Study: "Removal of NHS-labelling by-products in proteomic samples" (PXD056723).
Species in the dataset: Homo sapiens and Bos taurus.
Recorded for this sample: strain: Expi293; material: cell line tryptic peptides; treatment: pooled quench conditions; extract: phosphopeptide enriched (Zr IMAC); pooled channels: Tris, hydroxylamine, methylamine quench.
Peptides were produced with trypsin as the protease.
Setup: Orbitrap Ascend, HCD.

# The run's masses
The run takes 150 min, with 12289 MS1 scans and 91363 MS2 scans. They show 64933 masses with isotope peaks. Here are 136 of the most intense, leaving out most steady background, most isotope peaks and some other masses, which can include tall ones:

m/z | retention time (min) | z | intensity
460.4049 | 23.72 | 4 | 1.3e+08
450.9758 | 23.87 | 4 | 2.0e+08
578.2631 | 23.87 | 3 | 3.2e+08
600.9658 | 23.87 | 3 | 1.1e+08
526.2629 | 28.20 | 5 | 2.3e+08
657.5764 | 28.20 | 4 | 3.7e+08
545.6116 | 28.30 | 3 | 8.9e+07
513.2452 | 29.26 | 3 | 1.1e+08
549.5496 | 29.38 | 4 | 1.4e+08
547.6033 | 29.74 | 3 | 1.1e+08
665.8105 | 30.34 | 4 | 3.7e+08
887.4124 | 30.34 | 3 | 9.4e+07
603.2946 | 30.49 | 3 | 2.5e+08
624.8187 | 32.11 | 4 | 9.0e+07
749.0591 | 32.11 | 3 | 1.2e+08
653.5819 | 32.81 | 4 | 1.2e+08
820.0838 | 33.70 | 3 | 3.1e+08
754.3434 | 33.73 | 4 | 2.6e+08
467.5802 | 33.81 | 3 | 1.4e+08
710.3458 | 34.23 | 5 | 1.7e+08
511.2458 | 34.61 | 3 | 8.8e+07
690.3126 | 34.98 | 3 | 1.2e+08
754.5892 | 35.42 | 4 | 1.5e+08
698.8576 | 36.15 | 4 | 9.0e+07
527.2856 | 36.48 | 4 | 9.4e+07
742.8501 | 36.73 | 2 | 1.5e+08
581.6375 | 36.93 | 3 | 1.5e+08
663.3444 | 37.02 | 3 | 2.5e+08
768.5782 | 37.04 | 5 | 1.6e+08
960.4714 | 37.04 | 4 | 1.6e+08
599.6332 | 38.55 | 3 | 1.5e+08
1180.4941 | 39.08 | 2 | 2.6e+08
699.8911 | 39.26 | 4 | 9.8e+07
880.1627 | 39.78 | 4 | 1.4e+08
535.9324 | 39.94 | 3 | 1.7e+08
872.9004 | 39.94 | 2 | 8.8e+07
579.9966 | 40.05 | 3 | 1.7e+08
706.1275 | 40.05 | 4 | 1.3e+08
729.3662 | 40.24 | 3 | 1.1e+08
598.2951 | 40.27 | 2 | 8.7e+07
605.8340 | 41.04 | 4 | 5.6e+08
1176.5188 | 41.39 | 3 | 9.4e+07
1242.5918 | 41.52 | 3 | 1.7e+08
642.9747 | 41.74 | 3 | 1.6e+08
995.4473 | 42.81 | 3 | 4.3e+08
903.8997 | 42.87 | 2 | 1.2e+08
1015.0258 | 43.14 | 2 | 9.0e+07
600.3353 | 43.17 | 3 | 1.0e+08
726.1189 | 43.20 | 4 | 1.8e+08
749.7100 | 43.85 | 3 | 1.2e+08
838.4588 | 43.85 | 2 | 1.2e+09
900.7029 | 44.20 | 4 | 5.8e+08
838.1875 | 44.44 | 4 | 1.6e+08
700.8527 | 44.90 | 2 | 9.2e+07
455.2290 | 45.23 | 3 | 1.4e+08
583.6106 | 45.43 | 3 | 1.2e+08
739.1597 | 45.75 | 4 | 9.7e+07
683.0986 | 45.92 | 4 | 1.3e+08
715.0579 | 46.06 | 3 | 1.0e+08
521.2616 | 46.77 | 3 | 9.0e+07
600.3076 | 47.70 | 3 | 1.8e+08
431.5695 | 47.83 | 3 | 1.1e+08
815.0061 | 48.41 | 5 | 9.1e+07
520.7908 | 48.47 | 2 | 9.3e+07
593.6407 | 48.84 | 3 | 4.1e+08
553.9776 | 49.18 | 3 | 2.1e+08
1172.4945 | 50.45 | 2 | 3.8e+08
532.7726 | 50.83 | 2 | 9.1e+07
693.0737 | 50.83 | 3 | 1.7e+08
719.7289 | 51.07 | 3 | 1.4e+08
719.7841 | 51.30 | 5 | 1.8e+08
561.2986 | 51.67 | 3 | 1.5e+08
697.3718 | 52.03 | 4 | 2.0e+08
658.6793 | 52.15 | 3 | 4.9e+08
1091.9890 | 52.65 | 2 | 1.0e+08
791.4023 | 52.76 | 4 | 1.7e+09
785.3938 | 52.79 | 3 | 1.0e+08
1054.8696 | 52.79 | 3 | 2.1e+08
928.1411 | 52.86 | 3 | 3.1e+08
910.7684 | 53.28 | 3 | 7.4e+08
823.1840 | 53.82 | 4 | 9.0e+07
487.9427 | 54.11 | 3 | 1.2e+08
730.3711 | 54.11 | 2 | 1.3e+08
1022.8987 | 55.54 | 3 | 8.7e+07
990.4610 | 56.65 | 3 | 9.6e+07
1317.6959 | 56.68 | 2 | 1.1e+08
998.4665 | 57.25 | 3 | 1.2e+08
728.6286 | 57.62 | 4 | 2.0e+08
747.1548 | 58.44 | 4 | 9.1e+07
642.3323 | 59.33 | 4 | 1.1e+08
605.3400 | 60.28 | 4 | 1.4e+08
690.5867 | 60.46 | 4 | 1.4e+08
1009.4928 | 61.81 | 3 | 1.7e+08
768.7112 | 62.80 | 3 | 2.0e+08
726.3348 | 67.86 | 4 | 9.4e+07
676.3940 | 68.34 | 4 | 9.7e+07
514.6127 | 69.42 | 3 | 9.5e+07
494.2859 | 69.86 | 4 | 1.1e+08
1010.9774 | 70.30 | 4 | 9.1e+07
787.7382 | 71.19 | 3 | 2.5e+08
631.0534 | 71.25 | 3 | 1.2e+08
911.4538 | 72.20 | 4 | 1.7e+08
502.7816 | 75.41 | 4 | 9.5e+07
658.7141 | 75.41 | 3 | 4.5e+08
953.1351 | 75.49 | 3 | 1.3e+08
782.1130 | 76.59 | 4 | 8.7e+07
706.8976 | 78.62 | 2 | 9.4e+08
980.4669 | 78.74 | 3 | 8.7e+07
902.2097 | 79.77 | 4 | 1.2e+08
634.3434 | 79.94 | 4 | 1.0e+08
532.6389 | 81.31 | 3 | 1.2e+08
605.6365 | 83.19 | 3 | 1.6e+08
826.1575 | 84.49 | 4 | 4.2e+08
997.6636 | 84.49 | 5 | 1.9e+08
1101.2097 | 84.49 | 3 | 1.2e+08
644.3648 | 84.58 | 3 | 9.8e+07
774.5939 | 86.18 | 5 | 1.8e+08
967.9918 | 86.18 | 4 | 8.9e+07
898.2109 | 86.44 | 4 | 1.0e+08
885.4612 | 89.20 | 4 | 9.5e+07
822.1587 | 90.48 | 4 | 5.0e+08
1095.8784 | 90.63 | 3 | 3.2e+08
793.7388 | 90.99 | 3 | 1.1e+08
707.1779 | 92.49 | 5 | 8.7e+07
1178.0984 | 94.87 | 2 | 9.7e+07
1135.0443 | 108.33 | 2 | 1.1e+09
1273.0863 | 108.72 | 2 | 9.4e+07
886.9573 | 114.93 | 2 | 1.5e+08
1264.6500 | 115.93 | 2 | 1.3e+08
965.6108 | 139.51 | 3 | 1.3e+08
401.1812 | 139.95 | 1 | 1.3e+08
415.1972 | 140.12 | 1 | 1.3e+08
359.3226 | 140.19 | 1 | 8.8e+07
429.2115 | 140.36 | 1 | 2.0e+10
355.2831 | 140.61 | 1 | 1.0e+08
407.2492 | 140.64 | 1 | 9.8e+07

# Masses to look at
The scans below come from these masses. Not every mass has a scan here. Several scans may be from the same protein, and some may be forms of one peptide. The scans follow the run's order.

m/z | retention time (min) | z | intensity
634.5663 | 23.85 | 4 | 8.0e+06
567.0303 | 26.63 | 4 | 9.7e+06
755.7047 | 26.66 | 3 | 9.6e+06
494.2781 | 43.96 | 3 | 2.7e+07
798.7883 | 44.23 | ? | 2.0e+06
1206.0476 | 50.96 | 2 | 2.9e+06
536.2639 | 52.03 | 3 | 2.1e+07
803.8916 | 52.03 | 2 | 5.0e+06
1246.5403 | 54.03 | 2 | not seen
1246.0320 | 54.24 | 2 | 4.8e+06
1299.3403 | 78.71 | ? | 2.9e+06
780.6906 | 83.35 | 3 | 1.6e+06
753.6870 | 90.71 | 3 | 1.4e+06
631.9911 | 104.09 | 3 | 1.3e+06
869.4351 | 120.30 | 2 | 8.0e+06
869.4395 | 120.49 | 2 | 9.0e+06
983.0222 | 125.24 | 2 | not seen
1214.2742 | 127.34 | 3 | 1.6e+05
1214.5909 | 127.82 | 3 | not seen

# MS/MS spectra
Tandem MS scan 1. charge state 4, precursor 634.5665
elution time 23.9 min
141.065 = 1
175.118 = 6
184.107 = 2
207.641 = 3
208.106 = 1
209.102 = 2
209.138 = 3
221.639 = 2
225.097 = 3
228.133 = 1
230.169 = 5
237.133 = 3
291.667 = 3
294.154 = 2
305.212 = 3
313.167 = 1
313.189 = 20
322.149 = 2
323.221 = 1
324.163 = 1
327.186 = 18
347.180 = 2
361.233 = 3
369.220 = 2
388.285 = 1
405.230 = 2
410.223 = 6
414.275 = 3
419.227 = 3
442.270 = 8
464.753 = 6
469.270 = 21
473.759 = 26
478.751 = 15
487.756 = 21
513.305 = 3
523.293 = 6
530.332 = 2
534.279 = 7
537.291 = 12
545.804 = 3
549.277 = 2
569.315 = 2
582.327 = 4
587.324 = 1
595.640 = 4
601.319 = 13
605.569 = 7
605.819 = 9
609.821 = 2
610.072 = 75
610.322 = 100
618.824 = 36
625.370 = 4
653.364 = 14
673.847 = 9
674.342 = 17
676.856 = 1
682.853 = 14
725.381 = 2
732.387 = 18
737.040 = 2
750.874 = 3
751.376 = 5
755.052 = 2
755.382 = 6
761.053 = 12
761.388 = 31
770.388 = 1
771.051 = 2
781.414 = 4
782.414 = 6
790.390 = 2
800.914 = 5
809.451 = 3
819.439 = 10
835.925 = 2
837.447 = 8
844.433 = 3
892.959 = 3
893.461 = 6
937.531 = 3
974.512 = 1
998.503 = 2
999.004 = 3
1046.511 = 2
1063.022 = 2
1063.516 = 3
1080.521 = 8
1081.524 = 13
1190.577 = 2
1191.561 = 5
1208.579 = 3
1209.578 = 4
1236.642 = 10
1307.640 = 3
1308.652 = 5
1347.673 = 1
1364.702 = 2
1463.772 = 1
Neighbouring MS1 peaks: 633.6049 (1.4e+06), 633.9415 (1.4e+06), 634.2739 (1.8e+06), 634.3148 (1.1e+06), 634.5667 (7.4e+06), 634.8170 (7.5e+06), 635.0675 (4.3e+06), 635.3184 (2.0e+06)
Candidate: (+304.21)-HAS(+79.97)APSHVQPSDSEK(+304.21)NR
P(correct): 99%
Close rivals: nothing close
Peak assignments: {"175.118": "y1+", "209.138": "int(HV-CO)", "221.639": "b1++", "225.097": "int(SH)", "228.133": "int(VQ)", "237.133": "int(HV)", "291.667": "b3-H3PO4++", "305.212": "tag ion", "322.149": "int(PSH)", "324.163": "int(SHV)", "327.186": "b4-H3PO4++", "361.233": "y3++", "414.275": "a1+", "419.227": "b6-H3PO4++", "442.270": "b1+", "469.270": "y5++", "487.756": "b7-H3PO4++", "513.305": "b2+", "534.279": "y11+++", "537.291": "b8-H3PO4++", "549.277": "int(PSHVQ)", "582.327": "b3-H3PO4+", "595.640": "y13+++", "601.319": "b9-H3PO4++", "609.821": "y8-H2O++", "610.072": "precursor-H3PO4++++", "610.322": "precursor-H3PO4++++ isotope", "618.824": "y8++", "653.364": "b4-H3PO4+", "673.847": "y9-H2O++", "674.342": "y9-NH3++", "682.853": "y9++", "732.387": "y10++", "750.874": "b12-H3PO4++", "751.376": "b12-H3PO4++ isotope", "800.914": "y11++", "835.925": "y12-NH3++", "837.447": "b6-H3PO4+", "844.433": "y12++", "892.959": "y13++", "893.461": "y13++ isotope", "937.531": "y5+", "974.512": "b7-H3PO4+", "998.503": "y16-H3PO4++", "999.004": "y16-H3PO4++ isotope", "1236.642": "y8+", "1347.673": "y9-NH3+", "1364.702": "y9+", "1463.772": "y10+"}

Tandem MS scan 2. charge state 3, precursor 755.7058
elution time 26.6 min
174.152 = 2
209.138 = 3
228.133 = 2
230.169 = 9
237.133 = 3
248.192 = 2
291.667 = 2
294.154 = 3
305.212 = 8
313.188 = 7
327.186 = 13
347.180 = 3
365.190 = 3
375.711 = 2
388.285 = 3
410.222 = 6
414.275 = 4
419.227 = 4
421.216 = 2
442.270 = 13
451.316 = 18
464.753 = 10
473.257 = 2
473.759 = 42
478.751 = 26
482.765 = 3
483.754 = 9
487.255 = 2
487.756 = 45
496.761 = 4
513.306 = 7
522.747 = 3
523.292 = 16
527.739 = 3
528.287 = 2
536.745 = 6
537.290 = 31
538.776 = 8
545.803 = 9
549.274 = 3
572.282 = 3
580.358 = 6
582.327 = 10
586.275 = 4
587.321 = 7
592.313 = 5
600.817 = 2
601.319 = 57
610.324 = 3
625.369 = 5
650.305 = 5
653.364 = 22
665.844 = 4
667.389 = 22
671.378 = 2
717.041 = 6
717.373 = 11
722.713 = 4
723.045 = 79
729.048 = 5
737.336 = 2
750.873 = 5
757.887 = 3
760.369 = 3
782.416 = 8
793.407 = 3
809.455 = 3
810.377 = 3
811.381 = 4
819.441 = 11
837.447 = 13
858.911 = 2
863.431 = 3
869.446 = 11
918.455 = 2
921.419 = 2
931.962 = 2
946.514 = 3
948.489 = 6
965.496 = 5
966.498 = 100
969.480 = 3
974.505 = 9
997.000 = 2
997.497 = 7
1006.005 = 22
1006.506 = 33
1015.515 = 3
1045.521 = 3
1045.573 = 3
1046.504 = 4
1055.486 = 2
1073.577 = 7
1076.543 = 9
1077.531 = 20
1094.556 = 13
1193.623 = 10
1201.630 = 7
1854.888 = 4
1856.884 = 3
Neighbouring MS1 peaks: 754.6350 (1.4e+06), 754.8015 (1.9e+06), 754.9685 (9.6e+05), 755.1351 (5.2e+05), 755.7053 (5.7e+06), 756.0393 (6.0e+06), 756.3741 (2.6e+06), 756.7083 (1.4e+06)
Against scan 1, the neutral mass is about 270.14 Da lighter. The peaks in common include that scan's b1+ and b2+. Moved by the same mass, divided by the ion's charge: that scan's y5+ to 667.389 (y3+ here), y8+ to 966.498 (y6+ here), y8++ to 483.754 (y6++ here), y9+ to 1094.556 (y7+ here), y10+ to 1193.623 (y8+ here).
Candidate: (+304.21)-HAS(+79.97)APSHVQPSDSEK(+304.21)
P(correct): 99%
Close rivals: nothing close
Peak assignments: {"209.138": "int(HV-CO)", "228.133": "int(VQ)", "237.133": "int(HV)", "291.667": "b3-H3PO4++", "305.212": "tag ion", "327.186": "b4-H3PO4++", "365.190": "int(HVQ)", "375.711": "b5-H3PO4++", "414.275": "a1+", "419.227": "b6-H3PO4++", "421.216": "int(PSHV)", "442.270": "b1+", "451.316": "y1+", "483.754": "y6++", "487.756": "b7-H3PO4++", "513.306": "b2+", "527.739": "b7-H2O++", "536.745": "b7++", "537.290": "b8-H3PO4++", "538.776": "y7-H2O++", "549.274": "int(PSHVQ)", "580.358": "y2+", "582.327": "b3-H3PO4+", "586.275": "b8++", "601.319": "b9-H3PO4++", "650.305": "b9++", "653.364": "b4-H3PO4+", "665.844": "y9++", "667.389": "y3+", "723.045": "precursor-H3PO4+++", "750.873": "b12-H3PO4++", "757.887": "y11++", "782.416": "y4+", "793.407": "y12++", "837.447": "b6-H3PO4+", "858.911": "b14-H3PO4++", "863.431": "y14-H3PO4++", "869.446": "y5+", "948.489": "y6-H2O+", "966.498": "y6+", "974.505": "b7-H3PO4+", "1073.577": "b8-H3PO4+", "1076.543": "y7-H2O+", "1077.531": "y7-NH3+", "1094.556": "y7+", "1193.623": "y8+", "1201.630": "b9-H3PO4+"}

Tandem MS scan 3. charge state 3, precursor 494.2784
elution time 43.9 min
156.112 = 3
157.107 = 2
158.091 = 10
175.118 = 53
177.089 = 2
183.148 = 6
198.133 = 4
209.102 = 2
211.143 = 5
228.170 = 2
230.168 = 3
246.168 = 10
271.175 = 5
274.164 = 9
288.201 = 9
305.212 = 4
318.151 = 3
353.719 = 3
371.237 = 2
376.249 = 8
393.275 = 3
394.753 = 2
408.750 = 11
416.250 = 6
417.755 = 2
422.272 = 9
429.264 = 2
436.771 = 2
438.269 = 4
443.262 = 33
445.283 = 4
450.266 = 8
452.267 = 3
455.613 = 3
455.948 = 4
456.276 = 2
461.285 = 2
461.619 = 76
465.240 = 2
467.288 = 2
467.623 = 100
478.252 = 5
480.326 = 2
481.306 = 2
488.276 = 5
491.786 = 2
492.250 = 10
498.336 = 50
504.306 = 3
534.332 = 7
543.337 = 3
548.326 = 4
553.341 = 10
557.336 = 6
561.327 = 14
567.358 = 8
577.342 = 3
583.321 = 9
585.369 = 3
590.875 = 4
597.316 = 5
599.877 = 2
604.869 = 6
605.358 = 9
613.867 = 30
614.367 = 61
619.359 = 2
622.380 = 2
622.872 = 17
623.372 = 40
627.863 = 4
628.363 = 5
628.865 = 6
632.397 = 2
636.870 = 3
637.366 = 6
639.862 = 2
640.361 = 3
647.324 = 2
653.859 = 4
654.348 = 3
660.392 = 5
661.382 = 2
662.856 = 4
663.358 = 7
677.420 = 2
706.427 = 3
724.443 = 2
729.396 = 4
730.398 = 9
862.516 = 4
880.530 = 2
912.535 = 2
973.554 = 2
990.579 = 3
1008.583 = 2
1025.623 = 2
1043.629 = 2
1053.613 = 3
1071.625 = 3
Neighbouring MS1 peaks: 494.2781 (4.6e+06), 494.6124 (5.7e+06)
Candidate: (+304.21)-AQGVRS(+79.97)PLLR
P(correct): 99%
Close rivals: nothing close
Peak assignments: {"157.107": "y1-H2O+", "158.091": "y1-NH3+", "175.118": "y1+", "271.175": "y2-NH3+", "288.201": "y2+", "305.212": "tag ion", "376.249": "b1+", "408.750": "b5++", "443.262": "b6-H3PO4++", "461.619": "precursor-H3PO4+++", "480.326": "y4-H2O+", "481.306": "y4-NH3+", "488.276": "precursor-H2O+++", "491.786": "b7-H3PO4++", "492.250": "b6++", "498.336": "y4+", "504.306": "b2+", "548.326": "b8-H3PO4++", "561.327": "b3+", "567.358": "y5-H3PO4+", "597.316": "b8++", "604.869": "b9-H3PO4++", "632.397": "a4+", "647.324": "y5-H2O+", "653.859": "b9++", "660.392": "b4+"}

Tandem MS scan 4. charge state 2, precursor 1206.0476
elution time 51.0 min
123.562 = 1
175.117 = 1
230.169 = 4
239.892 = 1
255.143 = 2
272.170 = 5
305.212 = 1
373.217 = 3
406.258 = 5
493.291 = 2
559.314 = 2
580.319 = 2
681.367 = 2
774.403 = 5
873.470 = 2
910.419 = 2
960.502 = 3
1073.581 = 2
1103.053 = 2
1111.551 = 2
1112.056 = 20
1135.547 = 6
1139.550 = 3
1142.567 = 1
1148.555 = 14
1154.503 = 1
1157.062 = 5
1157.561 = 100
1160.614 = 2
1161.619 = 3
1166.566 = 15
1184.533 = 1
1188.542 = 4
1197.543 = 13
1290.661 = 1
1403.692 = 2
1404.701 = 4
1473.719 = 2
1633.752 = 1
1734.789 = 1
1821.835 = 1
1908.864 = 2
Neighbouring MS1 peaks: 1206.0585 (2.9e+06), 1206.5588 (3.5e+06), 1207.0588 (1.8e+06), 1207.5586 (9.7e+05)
Candidate: (+304.21)-TSSTC(+57.02)S(+79.97)NESLSVGGTSVTPR
P(correct): 90%
Close rivals: (+304.21)-TSST(+79.97)C(+57.02)SNESLSVGGTSVTPR (5%)
Peak assignments under the best match: {"175.117": "y1+", "255.143": "y2-NH3+", "272.170": "y2+", "305.212": "tag ion", "373.217": "y3+", "406.258": "b1+", "493.291": "b2+", "559.314": "y5+", "580.319": "b3+", "681.367": "b4+", "774.403": "y8+", "873.470": "y9+", "910.419": "b6-H3PO4+", "960.502": "y10+", "1073.581": "y11+", "1157.062": "precursor-H3PO4++", "1160.614": "y12+", "1161.619": "y12+ isotope", "1197.543": "precursor-NH3++", "1403.692": "y14+"}

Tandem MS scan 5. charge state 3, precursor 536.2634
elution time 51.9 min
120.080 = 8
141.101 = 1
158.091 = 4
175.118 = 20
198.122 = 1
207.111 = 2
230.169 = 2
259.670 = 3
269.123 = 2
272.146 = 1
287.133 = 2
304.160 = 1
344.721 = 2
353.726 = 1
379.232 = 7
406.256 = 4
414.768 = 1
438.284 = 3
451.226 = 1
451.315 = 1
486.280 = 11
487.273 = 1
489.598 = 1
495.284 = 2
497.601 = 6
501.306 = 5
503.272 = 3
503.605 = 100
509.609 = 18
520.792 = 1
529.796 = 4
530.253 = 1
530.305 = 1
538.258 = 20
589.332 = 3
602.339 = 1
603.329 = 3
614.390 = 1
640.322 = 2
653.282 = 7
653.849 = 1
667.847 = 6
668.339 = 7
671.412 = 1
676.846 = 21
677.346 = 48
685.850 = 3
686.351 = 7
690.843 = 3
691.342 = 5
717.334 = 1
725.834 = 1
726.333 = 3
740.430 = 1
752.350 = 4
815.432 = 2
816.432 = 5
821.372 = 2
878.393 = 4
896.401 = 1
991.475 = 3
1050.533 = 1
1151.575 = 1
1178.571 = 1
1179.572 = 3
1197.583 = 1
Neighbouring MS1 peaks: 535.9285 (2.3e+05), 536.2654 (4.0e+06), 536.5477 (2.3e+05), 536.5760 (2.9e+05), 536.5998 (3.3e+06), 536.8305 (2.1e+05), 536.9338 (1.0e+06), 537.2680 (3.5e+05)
Candidate: (+304.21)-GRLGS(+79.97)VDSFER
P(correct): 99%
Close rivals: nothing close
Peak assignments: {"120.080": "immonium F", "158.091": "y1-NH3+", "175.118": "y1+", "259.670": "b2++", "287.133": "y2-NH3+", "304.160": "y2+", "344.721": "b4++", "379.232": "b5-H3PO4++", "451.226": "y3+", "486.280": "b7-H3PO4++", "501.306": "b2-NH3+", "503.605": "precursor-H3PO4+++", "529.796": "b8-H3PO4++", "538.258": "y4+", "603.329": "b9-H3PO4++", "614.390": "b3-NH3+", "653.282": "y5+", "667.847": "b10-H3PO4++", "671.412": "b4-NH3+", "752.350": "y6+", "821.372": "y7-H3PO4+", "878.393": "y8-H3PO4+", "991.475": "y9-H3PO4+"}

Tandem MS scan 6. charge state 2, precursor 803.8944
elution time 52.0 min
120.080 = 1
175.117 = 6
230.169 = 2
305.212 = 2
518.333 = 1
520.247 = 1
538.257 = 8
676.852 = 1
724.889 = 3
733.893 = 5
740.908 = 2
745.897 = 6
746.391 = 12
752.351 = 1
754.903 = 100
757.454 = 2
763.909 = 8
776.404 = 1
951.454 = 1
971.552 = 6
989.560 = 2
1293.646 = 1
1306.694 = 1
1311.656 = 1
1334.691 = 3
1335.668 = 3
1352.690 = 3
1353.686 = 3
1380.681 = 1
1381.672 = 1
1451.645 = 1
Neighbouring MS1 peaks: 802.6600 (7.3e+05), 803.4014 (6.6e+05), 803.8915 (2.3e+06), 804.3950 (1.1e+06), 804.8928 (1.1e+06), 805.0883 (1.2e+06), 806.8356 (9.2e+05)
Same neutral mass as scan 5, at another charge and at about the same time. Recurring here: scan 5's y1+, y4+ and y6+.
Candidate: (+304.21)-GRLGS(+79.97)VDSFER
P(correct): 90%
Close rivals: nothing close
Peak assignments: {"120.080": "immonium F", "175.117": "y1+", "305.212": "tag ion", "518.333": "b2+", "520.247": "y4-H2O+", "538.257": "y4+", "752.351": "y6+", "754.903": "precursor-H3PO4++", "757.454": "b5-H3PO4+", "971.552": "b7-H3PO4+", "1334.691": "b10-H3PO4+"}

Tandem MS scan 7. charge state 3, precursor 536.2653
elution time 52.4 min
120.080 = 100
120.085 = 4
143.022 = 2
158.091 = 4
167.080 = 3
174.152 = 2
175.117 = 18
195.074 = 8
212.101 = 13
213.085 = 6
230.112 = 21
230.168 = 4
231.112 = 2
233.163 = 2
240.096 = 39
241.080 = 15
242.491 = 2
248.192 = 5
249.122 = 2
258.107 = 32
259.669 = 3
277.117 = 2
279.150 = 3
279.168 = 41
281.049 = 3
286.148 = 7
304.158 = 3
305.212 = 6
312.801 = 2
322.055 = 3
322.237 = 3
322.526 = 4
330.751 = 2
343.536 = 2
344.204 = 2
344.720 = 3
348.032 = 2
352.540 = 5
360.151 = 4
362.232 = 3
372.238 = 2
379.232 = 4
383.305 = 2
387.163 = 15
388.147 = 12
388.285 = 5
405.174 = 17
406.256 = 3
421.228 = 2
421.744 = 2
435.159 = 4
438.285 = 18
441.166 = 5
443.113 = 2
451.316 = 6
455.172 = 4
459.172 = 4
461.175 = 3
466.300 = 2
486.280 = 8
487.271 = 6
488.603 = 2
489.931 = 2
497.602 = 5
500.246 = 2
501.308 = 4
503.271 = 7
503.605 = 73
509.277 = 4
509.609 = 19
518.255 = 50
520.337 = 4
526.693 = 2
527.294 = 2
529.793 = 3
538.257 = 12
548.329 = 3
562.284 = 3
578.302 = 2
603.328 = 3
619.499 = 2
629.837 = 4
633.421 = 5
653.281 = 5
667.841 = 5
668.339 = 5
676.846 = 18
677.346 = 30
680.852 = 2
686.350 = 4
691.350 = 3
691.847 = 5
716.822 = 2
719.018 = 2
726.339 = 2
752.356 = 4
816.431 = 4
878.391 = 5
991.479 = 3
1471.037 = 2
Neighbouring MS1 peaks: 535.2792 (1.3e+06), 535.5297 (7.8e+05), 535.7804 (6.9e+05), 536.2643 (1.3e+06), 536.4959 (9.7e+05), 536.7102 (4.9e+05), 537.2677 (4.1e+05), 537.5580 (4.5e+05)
The same neutral mass as scan 6, at another charge and at about the same time. Recurring here: that scan's y1+, y4+ and y6+.
Candidate: (+304.21)-GRLGS(+79.97)VDSFER
P(correct): 99%
Close rivals: nothing close
Peak assignments: {"120.080": "immonium F", "158.091": "y1-NH3+", "175.117": "y1+", "259.669": "b2++", "286.148": "y2-H2O+", "304.158": "y2+", "305.212": "tag ion", "344.720": "b4++", "362.232": "b1+", "379.232": "b5-H3PO4++", "486.280": "b7-H3PO4++", "501.308": "b2-NH3+", "503.605": "precursor-H3PO4+++", "529.793": "b8-H3PO4++", "538.257": "y4+", "603.328": "b9-H3PO4++", "653.281": "y5+", "752.356": "y6+", "878.391": "y8-H3PO4+", "991.479": "y9-H3PO4+"}

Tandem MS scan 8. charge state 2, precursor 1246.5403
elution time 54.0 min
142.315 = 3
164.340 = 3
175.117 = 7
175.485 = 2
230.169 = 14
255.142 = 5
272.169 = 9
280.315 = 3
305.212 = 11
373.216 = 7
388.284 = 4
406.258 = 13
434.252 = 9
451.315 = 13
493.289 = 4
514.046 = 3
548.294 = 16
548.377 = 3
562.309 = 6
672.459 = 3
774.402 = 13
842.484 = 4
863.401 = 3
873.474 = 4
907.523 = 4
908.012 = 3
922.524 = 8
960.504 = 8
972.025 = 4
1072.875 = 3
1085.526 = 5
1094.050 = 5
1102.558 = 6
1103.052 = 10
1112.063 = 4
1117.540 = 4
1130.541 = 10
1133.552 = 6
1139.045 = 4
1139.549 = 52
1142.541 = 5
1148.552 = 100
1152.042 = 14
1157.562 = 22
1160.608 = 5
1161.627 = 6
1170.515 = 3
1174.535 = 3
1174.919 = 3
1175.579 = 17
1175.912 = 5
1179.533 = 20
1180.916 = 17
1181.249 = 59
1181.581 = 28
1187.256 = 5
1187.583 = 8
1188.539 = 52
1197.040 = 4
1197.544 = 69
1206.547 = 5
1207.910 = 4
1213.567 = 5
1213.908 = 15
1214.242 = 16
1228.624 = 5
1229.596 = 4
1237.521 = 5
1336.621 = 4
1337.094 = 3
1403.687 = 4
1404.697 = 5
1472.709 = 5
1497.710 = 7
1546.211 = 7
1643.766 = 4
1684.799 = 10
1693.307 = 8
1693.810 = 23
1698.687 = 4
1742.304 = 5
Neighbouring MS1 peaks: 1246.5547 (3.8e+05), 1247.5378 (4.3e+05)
Candidate: (+304.21)-TSS(+79.97)TC(+57.02)S(+79.97)NESLSVGGTSVTPR via the M+1 peak
P(correct): 70%
Close rivals: (+304.21)-TSST(+79.97)C(+57.02)S(+79.97)NESLSVGGTSVTPR via the M+1 peak (5%); (+304.21)-TSS(+79.97)T(+79.97)C(+57.02)SNESLSVGGTSVTPR via the M+1 peak (5%); anything else (20%)
Peak assignments under the best match: {"175.117": "y1+", "255.142": "y2-NH3+", "272.169": "y2+", "305.212": "tag ion", "373.216": "y3+", "406.258": "b1+", "493.289": "b2+", "562.309": "b3-H3PO4+", "774.402": "y8+", "873.474": "y9+", "960.504": "y10+", "1160.608": "y12+", "1197.040": "precursor-H3PO4++", "1197.544": "precursor-H3PO4++ isotope", "1237.521": "precursor-NH3++", "1403.687": "y14+", "1404.697": "y14+ isotope", "1472.709": "y15-H3PO4+"}

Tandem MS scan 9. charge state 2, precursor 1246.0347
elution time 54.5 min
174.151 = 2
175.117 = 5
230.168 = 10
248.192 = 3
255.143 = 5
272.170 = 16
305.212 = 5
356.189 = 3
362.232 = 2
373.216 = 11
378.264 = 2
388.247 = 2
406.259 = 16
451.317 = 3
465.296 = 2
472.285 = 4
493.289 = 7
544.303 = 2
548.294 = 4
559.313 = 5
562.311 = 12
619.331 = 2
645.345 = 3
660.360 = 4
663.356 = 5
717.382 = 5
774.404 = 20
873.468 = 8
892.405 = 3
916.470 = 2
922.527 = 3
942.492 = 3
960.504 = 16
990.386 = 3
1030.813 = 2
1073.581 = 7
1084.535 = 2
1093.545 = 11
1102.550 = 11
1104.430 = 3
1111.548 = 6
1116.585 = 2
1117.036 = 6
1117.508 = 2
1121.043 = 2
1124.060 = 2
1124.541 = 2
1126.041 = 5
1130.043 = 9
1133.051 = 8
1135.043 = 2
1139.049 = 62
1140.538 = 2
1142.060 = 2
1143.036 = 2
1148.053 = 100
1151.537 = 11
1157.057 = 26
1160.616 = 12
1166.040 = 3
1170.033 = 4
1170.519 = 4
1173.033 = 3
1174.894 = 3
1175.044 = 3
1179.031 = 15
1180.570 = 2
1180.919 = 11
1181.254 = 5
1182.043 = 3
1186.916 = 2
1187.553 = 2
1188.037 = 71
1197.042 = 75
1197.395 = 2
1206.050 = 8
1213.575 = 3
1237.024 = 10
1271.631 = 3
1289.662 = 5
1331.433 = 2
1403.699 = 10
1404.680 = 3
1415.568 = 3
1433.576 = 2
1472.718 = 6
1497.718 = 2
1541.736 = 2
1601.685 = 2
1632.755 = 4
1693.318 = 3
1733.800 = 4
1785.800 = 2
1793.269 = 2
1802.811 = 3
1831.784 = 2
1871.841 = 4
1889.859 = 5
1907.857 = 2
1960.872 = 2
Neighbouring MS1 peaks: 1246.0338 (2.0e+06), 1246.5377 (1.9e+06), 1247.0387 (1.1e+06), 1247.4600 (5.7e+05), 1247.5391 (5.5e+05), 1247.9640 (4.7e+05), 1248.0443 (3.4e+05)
Compared with scan 4, the neutral mass is about 79.97 Da heavier. Recurring here: scan 4's y3+, y5+, y8+, y9+, y10+, y11+, y12+ and y14+.
Candidate: (+304.21)-TSS(+79.97)TC(+57.02)S(+79.97)NESLSVGGTSVTPR
P(correct): 95%
Close rivals: nothing close
Peak assignments: {"175.117": "y1+", "255.143": "y2-NH3+", "272.170": "y2+", "305.212": "tag ion", "356.189": "y3-NH3+", "373.216": "y3+", "378.264": "a1+", "406.259": "b1+", "465.296": "a2+", "472.285": "y4+", "493.289": "b2+", "559.313": "y5+", "562.311": "b3-H3PO4+", "660.360": "y6+", "663.356": "b4-H3PO4+", "717.382": "y7+", "774.404": "y8+", "873.468": "y9+", "942.492": "y10-H2O+", "960.504": "y10+", "990.386": "b6-H3PO4+", "1073.581": "y11+", "1104.430": "b7-H3PO4+", "1160.616": "y12+", "1197.042": "precursor-H3PO4++", "1237.024": "precursor-H2O++", "1271.631": "y13-H2O+", "1289.662": "y13+", "1331.433": "b8+", "1403.699": "y14+", "1433.576": "b10-H3PO4+", "1472.718": "y15-H3PO4+", "1632.755": "y16-H3PO4+", "1733.800": "y17-H3PO4+", "1831.784": "y17+"}

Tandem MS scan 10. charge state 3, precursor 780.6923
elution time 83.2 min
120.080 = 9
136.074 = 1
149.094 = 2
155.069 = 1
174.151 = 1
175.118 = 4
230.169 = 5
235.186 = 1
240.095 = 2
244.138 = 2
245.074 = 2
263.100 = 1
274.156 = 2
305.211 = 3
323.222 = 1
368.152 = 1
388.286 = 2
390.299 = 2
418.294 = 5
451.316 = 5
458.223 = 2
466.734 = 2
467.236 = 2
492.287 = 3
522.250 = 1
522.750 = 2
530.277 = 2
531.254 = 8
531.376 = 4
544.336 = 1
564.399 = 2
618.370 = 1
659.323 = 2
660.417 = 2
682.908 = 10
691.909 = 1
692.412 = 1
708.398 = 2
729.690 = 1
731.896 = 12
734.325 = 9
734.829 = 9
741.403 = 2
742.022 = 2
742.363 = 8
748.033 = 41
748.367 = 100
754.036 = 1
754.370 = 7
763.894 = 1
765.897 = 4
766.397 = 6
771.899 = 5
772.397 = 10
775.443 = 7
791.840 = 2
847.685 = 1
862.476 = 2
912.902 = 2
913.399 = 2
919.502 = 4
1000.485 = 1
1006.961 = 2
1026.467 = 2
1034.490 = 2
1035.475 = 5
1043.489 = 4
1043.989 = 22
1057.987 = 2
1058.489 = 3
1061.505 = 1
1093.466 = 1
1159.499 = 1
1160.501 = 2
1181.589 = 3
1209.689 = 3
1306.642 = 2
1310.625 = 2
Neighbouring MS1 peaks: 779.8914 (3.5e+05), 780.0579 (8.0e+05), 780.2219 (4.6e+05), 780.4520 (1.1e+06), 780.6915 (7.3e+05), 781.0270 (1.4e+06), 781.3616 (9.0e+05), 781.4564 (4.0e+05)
Candidate: (+304.21)-ILEDSGFDEQQEFRS(+79.97)R
P(correct): 99%
Close rivals: nothing close
Peak assignments: {"120.080": "immonium F", "175.118": "y1+", "244.138": "y2-H3PO4+", "274.156": "y4-H3PO4++", "305.211": "tag ion", "390.299": "a1+", "418.294": "b1+", "466.734": "y7-H3PO4++", "467.236": "y7-H3PO4++ isotope", "531.254": "y8-H3PO4++", "531.376": "b2+", "660.417": "b3+", "734.325": "y12-H3PO4++", "734.829": "y12-H3PO4++ isotope", "748.033": "precursor-H3PO4+++", "748.367": "precursor-H3PO4+++ isotope", "775.443": "b4+", "791.840": "y13-H3PO4++", "862.476": "b5+", "912.902": "y15-H3PO4++", "913.399": "y15-H3PO4++ isotope", "919.502": "b6+", "1034.490": "b15-H3PO4++", "1061.505": "y8-H3PO4+", "1181.589": "b8+", "1310.625": "b9+"}

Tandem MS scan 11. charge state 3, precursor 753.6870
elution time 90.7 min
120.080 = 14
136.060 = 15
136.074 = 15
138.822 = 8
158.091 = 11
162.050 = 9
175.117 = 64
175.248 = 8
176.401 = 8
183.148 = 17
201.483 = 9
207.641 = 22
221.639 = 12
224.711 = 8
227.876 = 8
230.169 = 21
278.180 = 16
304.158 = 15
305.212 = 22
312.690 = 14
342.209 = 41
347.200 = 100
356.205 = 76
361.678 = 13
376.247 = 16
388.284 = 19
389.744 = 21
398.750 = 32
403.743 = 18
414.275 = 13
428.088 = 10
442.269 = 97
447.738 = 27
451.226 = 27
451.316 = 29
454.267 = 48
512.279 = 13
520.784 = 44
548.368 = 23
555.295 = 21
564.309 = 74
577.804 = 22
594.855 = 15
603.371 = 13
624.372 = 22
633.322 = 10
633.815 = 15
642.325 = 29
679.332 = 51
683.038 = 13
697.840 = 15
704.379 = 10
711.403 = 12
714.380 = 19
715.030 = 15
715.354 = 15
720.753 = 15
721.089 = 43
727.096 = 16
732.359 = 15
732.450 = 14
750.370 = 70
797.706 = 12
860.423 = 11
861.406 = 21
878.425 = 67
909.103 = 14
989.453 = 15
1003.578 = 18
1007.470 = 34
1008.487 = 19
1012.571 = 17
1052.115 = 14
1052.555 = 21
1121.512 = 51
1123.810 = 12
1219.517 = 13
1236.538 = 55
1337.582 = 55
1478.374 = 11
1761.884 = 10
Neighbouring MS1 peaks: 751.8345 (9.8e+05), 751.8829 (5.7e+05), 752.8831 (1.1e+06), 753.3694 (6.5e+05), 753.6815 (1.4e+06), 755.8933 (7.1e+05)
Candidate: (+304.21)-HLS(+79.97)SLTDNEQADIFER
P(correct): 98%
Close rivals: nothing close
Peak assignments: {"120.080": "immonium F", "158.091": "y1-NH3+", "175.117": "y1+", "221.639": "b1++", "278.180": "b2++", "304.158": "y2+", "305.212": "tag ion", "312.690": "b3-H3PO4++", "356.205": "b4-H3PO4++", "361.678": "b3++", "414.275": "a1+", "442.269": "b1+", "451.226": "y3+", "520.784": "b7-H3PO4++", "564.309": "y4+", "577.804": "b8-H3PO4++", "624.372": "b3-H3PO4+", "642.325": "b9-H3PO4++", "679.332": "y5+", "711.403": "b4-H3PO4+", "732.359": "y6-H2O+", "750.370": "y6+", "860.423": "y7-H2O+", "861.406": "y7-NH3+", "878.425": "y7+", "989.453": "y8-H2O+", "1007.470": "y8+", "1121.512": "y9+", "1219.517": "y10-NH3+", "1236.538": "y10+", "1337.582": "y11+"}

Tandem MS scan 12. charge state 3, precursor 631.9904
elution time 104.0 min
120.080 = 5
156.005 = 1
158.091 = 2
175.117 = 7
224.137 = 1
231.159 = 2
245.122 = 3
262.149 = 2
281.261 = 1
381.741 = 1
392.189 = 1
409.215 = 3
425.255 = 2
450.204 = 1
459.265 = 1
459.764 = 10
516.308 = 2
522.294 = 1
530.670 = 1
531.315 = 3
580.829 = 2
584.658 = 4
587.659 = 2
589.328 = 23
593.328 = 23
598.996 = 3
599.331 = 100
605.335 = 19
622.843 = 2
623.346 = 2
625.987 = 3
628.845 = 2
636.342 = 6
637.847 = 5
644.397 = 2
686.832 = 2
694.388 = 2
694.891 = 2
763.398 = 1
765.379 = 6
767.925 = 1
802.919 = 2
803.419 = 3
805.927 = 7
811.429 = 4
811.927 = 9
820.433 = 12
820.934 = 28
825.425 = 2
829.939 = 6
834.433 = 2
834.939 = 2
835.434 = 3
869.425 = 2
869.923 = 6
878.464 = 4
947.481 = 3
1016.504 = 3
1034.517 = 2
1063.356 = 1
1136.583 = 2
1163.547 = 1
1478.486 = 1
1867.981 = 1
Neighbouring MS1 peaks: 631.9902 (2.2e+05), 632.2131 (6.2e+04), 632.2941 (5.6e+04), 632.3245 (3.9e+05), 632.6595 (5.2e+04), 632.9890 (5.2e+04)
Candidate: (+304.21)-RSLTSS(+79.97)LENIFSR
P(correct): 95%
Close rivals: nothing close
Peak assignments: {"120.080": "immonium F", "158.091": "y1-NH3+", "175.117": "y1+", "231.159": "b1++", "245.122": "y2-NH3+", "262.149": "y2+", "381.741": "b4++", "392.189": "y3-NH3+", "409.215": "y3+", "425.255": "b5++", "459.764": "b6-H3PO4++", "516.308": "b7-H3PO4++", "522.294": "y4+", "531.315": "b2-NH3+", "580.829": "b8-H3PO4++", "599.331": "precursor-H3PO4+++", "625.987": "precursor-H2O+++", "636.342": "y5+", "637.847": "b9-H3PO4++", "644.397": "b3-NH3+", "686.832": "b9++", "694.388": "b10-H3PO4++", "694.891": "b10-H3PO4++ isotope", "765.379": "y6+", "767.925": "b11-H3PO4++", "811.429": "b12-H3PO4++", "878.464": "y7+", "947.481": "y8-H3PO4+", "1016.504": "b6+", "1034.517": "y9-H3PO4+"}

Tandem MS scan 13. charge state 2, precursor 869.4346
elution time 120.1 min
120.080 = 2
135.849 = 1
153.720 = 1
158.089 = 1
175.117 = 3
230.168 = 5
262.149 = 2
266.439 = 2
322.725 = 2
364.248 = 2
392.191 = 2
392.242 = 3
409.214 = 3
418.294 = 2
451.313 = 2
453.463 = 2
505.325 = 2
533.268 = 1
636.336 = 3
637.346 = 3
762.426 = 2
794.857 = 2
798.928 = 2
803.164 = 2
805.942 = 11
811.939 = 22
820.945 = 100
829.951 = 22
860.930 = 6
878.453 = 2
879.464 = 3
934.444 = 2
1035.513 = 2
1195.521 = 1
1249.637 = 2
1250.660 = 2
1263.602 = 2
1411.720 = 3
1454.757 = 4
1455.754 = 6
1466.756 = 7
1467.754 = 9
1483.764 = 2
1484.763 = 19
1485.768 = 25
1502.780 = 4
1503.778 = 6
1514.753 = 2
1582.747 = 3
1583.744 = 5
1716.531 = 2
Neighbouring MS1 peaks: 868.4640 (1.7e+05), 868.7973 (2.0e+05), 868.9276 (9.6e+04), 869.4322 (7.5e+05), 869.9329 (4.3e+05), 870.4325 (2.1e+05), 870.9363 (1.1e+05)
Candidate: (+304.21)-SLTS(+79.97)SLENIFSR
P(correct): 35%
Close rivals: (+304.21)-SLTSS(+79.97)LENIFSR (30%); (+304.21)-SLT(+79.97)SSLENIFSR (20%)
Peak assignments under the best match: {"120.080": "immonium F", "158.089": "y1-NH3+", "175.117": "y1+", "262.149": "y2+", "364.248": "a1+", "392.191": "y3-NH3+", "392.242": "b1+", "409.214": "y3+", "505.325": "b2+", "636.336": "y5+", "762.426": "b5-H3PO4+", "878.453": "y7+"}

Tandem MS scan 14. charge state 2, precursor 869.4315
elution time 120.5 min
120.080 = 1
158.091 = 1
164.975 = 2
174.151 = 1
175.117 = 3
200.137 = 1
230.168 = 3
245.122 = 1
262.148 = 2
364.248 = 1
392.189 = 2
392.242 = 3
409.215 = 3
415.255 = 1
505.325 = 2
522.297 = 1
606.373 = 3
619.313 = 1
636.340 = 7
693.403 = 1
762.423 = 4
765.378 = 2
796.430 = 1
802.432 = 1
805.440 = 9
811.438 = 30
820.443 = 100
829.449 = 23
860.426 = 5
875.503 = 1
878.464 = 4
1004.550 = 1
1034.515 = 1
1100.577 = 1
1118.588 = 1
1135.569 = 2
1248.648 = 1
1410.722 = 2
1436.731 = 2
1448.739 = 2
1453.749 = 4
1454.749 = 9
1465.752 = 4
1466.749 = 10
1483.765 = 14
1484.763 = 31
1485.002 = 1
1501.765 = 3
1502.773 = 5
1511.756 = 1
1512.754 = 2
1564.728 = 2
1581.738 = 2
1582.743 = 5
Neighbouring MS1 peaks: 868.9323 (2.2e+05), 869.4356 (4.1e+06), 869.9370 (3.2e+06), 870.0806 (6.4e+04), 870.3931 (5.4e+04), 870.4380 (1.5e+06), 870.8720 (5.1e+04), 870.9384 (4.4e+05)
Compared with scan 12, the neutral mass is about 156.10 Da lighter. The peaks in common include that scan's y1+, y2+, y3+, y4+, y5+, y6+ and y7+.
Candidate: (+304.21)-SLTSS(+79.97)LENIFSR
P(correct): 95%
Close rivals: nothing close
Peak assignments: {"120.080": "immonium F", "158.091": "y1-NH3+", "175.117": "y1+", "245.122": "y2-NH3+", "262.148": "y2+", "364.248": "a1+", "392.189": "y3-NH3+", "392.242": "b1+", "409.215": "y3+", "505.325": "b2+", "522.297": "y4+", "606.373": "b3+", "619.313": "y5-NH3+", "636.340": "y5+", "693.403": "b4+", "762.423": "b5-H3PO4+", "765.378": "y6+", "820.443": "precursor-H3PO4++", "860.426": "precursor-H2O++", "875.503": "b6-H3PO4+", "878.464": "y7+", "1004.550": "b7-H3PO4+", "1034.515": "y9-H3PO4+", "1118.588": "b8-H3PO4+", "1135.569": "y10-H3PO4+", "1248.648": "y11-H3PO4+"}

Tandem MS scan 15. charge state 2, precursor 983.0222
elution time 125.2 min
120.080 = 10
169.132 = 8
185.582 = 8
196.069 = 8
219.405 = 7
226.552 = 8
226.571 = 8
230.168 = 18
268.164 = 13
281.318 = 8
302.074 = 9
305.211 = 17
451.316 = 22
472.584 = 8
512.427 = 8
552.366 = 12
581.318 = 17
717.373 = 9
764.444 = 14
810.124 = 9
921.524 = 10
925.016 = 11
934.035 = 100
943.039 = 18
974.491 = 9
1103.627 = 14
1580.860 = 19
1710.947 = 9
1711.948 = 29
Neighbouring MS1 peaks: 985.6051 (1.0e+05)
Candidate: (+304.21)-FEINLIS(+79.97)PDTK(+304.21)
P(correct): 99%
Close rivals: nothing close
Peak assignments: {"120.080": "immonium F", "305.211": "tag ion", "451.316": "y1+", "552.366": "y2+", "581.318": "b2+", "764.444": "y4+", "921.524": "b5+", "934.035": "precursor-H3PO4++", "1103.627": "b7-H3PO4+"}

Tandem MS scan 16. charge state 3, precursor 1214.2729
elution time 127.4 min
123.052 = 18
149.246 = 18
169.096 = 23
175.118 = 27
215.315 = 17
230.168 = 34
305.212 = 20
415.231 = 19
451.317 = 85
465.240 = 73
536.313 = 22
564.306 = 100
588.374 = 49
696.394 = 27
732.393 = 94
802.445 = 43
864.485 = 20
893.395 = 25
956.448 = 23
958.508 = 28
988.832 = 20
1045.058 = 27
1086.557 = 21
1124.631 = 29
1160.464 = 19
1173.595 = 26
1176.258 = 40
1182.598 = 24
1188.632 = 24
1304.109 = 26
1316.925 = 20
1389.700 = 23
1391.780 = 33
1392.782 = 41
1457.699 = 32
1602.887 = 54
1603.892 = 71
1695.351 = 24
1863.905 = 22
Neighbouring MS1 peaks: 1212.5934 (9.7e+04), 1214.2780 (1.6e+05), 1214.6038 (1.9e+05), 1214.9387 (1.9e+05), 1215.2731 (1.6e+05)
Candidate: (+304.21)-C(+57.02)VPAPGAGASGGTS(+79.97)PSATQPNPAVFIFEHK(+304.21)
P(correct): 40%
Close rivals: (+304.21)-C(+57.02)VPAPGAGAS(+79.97)GGTSPSATQPNPAVFIFEHK(+304.21) (20%); (+304.21)-C(+57.02)VPAPGAGASGGTSPS(+79.97)ATQPNPAVFIFEHK(+304.21) (20%); (+304.21)-C(+57.02)VPAPGAGASGGTSPSAT(+79.97)QPNPAVFIFEHK(+304.21) (5%); anything else (15%)
Peak assignments under the best match: {"169.096": "int(PA)", "305.212": "tag ion", "415.231": "int(PAVF)", "451.317": "y1+", "465.240": "b1+", "536.313": "a2+", "564.306": "b2+", "588.374": "y2+", "696.394": "y9++", "732.393": "b4+", "864.485": "y4+", "1124.631": "y6+", "1391.780": "y9+", "1392.782": "y9+ isotope", "1602.887": "y11+", "1603.892": "y11+ isotope"}

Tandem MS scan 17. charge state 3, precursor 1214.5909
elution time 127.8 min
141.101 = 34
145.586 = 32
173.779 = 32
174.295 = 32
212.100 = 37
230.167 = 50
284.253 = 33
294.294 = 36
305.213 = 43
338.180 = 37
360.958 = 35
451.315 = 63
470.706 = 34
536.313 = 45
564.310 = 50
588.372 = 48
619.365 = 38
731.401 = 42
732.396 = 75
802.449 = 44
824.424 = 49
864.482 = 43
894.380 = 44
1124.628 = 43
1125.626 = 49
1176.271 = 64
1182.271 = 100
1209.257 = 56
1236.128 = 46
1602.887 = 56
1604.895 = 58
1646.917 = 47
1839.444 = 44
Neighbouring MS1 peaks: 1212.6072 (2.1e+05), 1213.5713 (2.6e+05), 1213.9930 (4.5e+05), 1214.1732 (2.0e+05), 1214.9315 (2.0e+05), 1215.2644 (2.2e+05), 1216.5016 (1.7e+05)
Candidate: (+304.21)-C(+57.02)VPAPGAGASGGTS(+79.97)PSATQPNPAVFIFEHK(+304.21) via the M+1 peak
P(correct): 20%
Close rivals: (+304.21)-C(+57.02)VPAPGAGAS(+79.97)GGTSPSATQPNPAVFIFEHK(+304.21) via the M+1 peak (10%); (+304.21)-C(+57.02)VPAPGAGASGGTSPS(+79.97)ATQPNPAVFIFEHK(+304.21) via the M+1 peak (10%); (+304.21)-C(+57.02)VPAPGAGAS(+79.97)GGTSPSATQ(+0.98)PNPAVFIFEHK(+304.21) (5%); anything else (55%)
Peak assignments under the best match: {"305.213": "tag ion", "451.315": "y1+", "536.313": "a2+", "564.310": "b2+", "588.372": "y2+", "732.396": "b4+", "864.482": "y4+", "1124.628": "y6+", "1125.626": "y6+ isotope", "1602.887": "y11+"}

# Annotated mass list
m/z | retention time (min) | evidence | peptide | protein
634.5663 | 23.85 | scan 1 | (+304.21)-HAS(+79.97)APSHVQPSDSEK(+304.21)NR | TBC1D4
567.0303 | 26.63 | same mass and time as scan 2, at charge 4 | (+304.21)-HAS(+79.97)APSHVQPSDSEK(+304.21) | TBC1D4
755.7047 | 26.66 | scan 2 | (+304.21)-HAS(+79.97)APSHVQPSDSEK(+304.21) | TBC1D4
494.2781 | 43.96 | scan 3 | (+304.21)-AQGVRS(+79.97)PLLR | TBC1D4
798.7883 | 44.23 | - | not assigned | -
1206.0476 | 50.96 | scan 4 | (+304.21)-TSSTC(+57.02)S(+79.97)NESLSVGGTSVTPR (site uncertain) | TBC1D4
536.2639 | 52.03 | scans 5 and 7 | (+304.21)-GRLGS(+79.97)VDSFER | TBC1D4
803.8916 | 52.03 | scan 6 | (+304.21)-GRLGS(+79.97)VDSFER | TBC1D4
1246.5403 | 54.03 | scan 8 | (+304.21)-TSS(+79.97)TC(+57.02)S(+79.97)NESLSVGGTSVTPR via the M+1 peak (uncertain) | TBC1D4, if the peptide is right
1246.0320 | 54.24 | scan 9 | (+304.21)-TSS(+79.97)TC(+57.02)S(+79.97)NESLSVGGTSVTPR | TBC1D4
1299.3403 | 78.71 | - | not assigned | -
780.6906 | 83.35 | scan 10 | (+304.21)-ILEDSGFDEQQEFRS(+79.97)R | TBC1D4
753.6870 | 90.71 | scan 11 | (+304.21)-HLS(+79.97)SLTDNEQADIFER | TBC1D4
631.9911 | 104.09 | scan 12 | (+304.21)-RSLTSS(+79.97)LENIFSR | TBC1D4
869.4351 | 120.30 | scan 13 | (+304.21)-SLTS(+79.97)SLENIFSR (site uncertain) | TBC1D4
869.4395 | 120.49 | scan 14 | (+304.21)-SLTSS(+79.97)LENIFSR | TBC1D4
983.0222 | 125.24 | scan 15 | (+304.21)-FEINLIS(+79.97)PDTK(+304.21) | TBC1D4
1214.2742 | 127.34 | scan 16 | (+304.21)-C(+57.02)VPAPGAGASGGTS(+79.97)PSATQPNPAVFIFEHK(+304.21) (site uncertain) | TBC1D4
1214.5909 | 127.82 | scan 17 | (+304.21)-C(+57.02)VPAPGAGASGGTS(+79.97)PSATQPNPAVFIFEHK(+304.21) via the M+1 peak (only a guess) | TBC1D4, if the peptide is right

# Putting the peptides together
- Scans 1, 2, 3, 4, 5, 6, 7, 9, 10, 11, 12, 13, 14, 15 and 16: 11 peptides of TBC1 domain family member 4 (TBC1D4, O60343). These scans cover residues 93-122, 300-315, 339-355, 364-374, 483-498, 565-577, 584-594, 661-670 and 749-768 of its 1298 residues. Scans 8 and 17 may belong here too.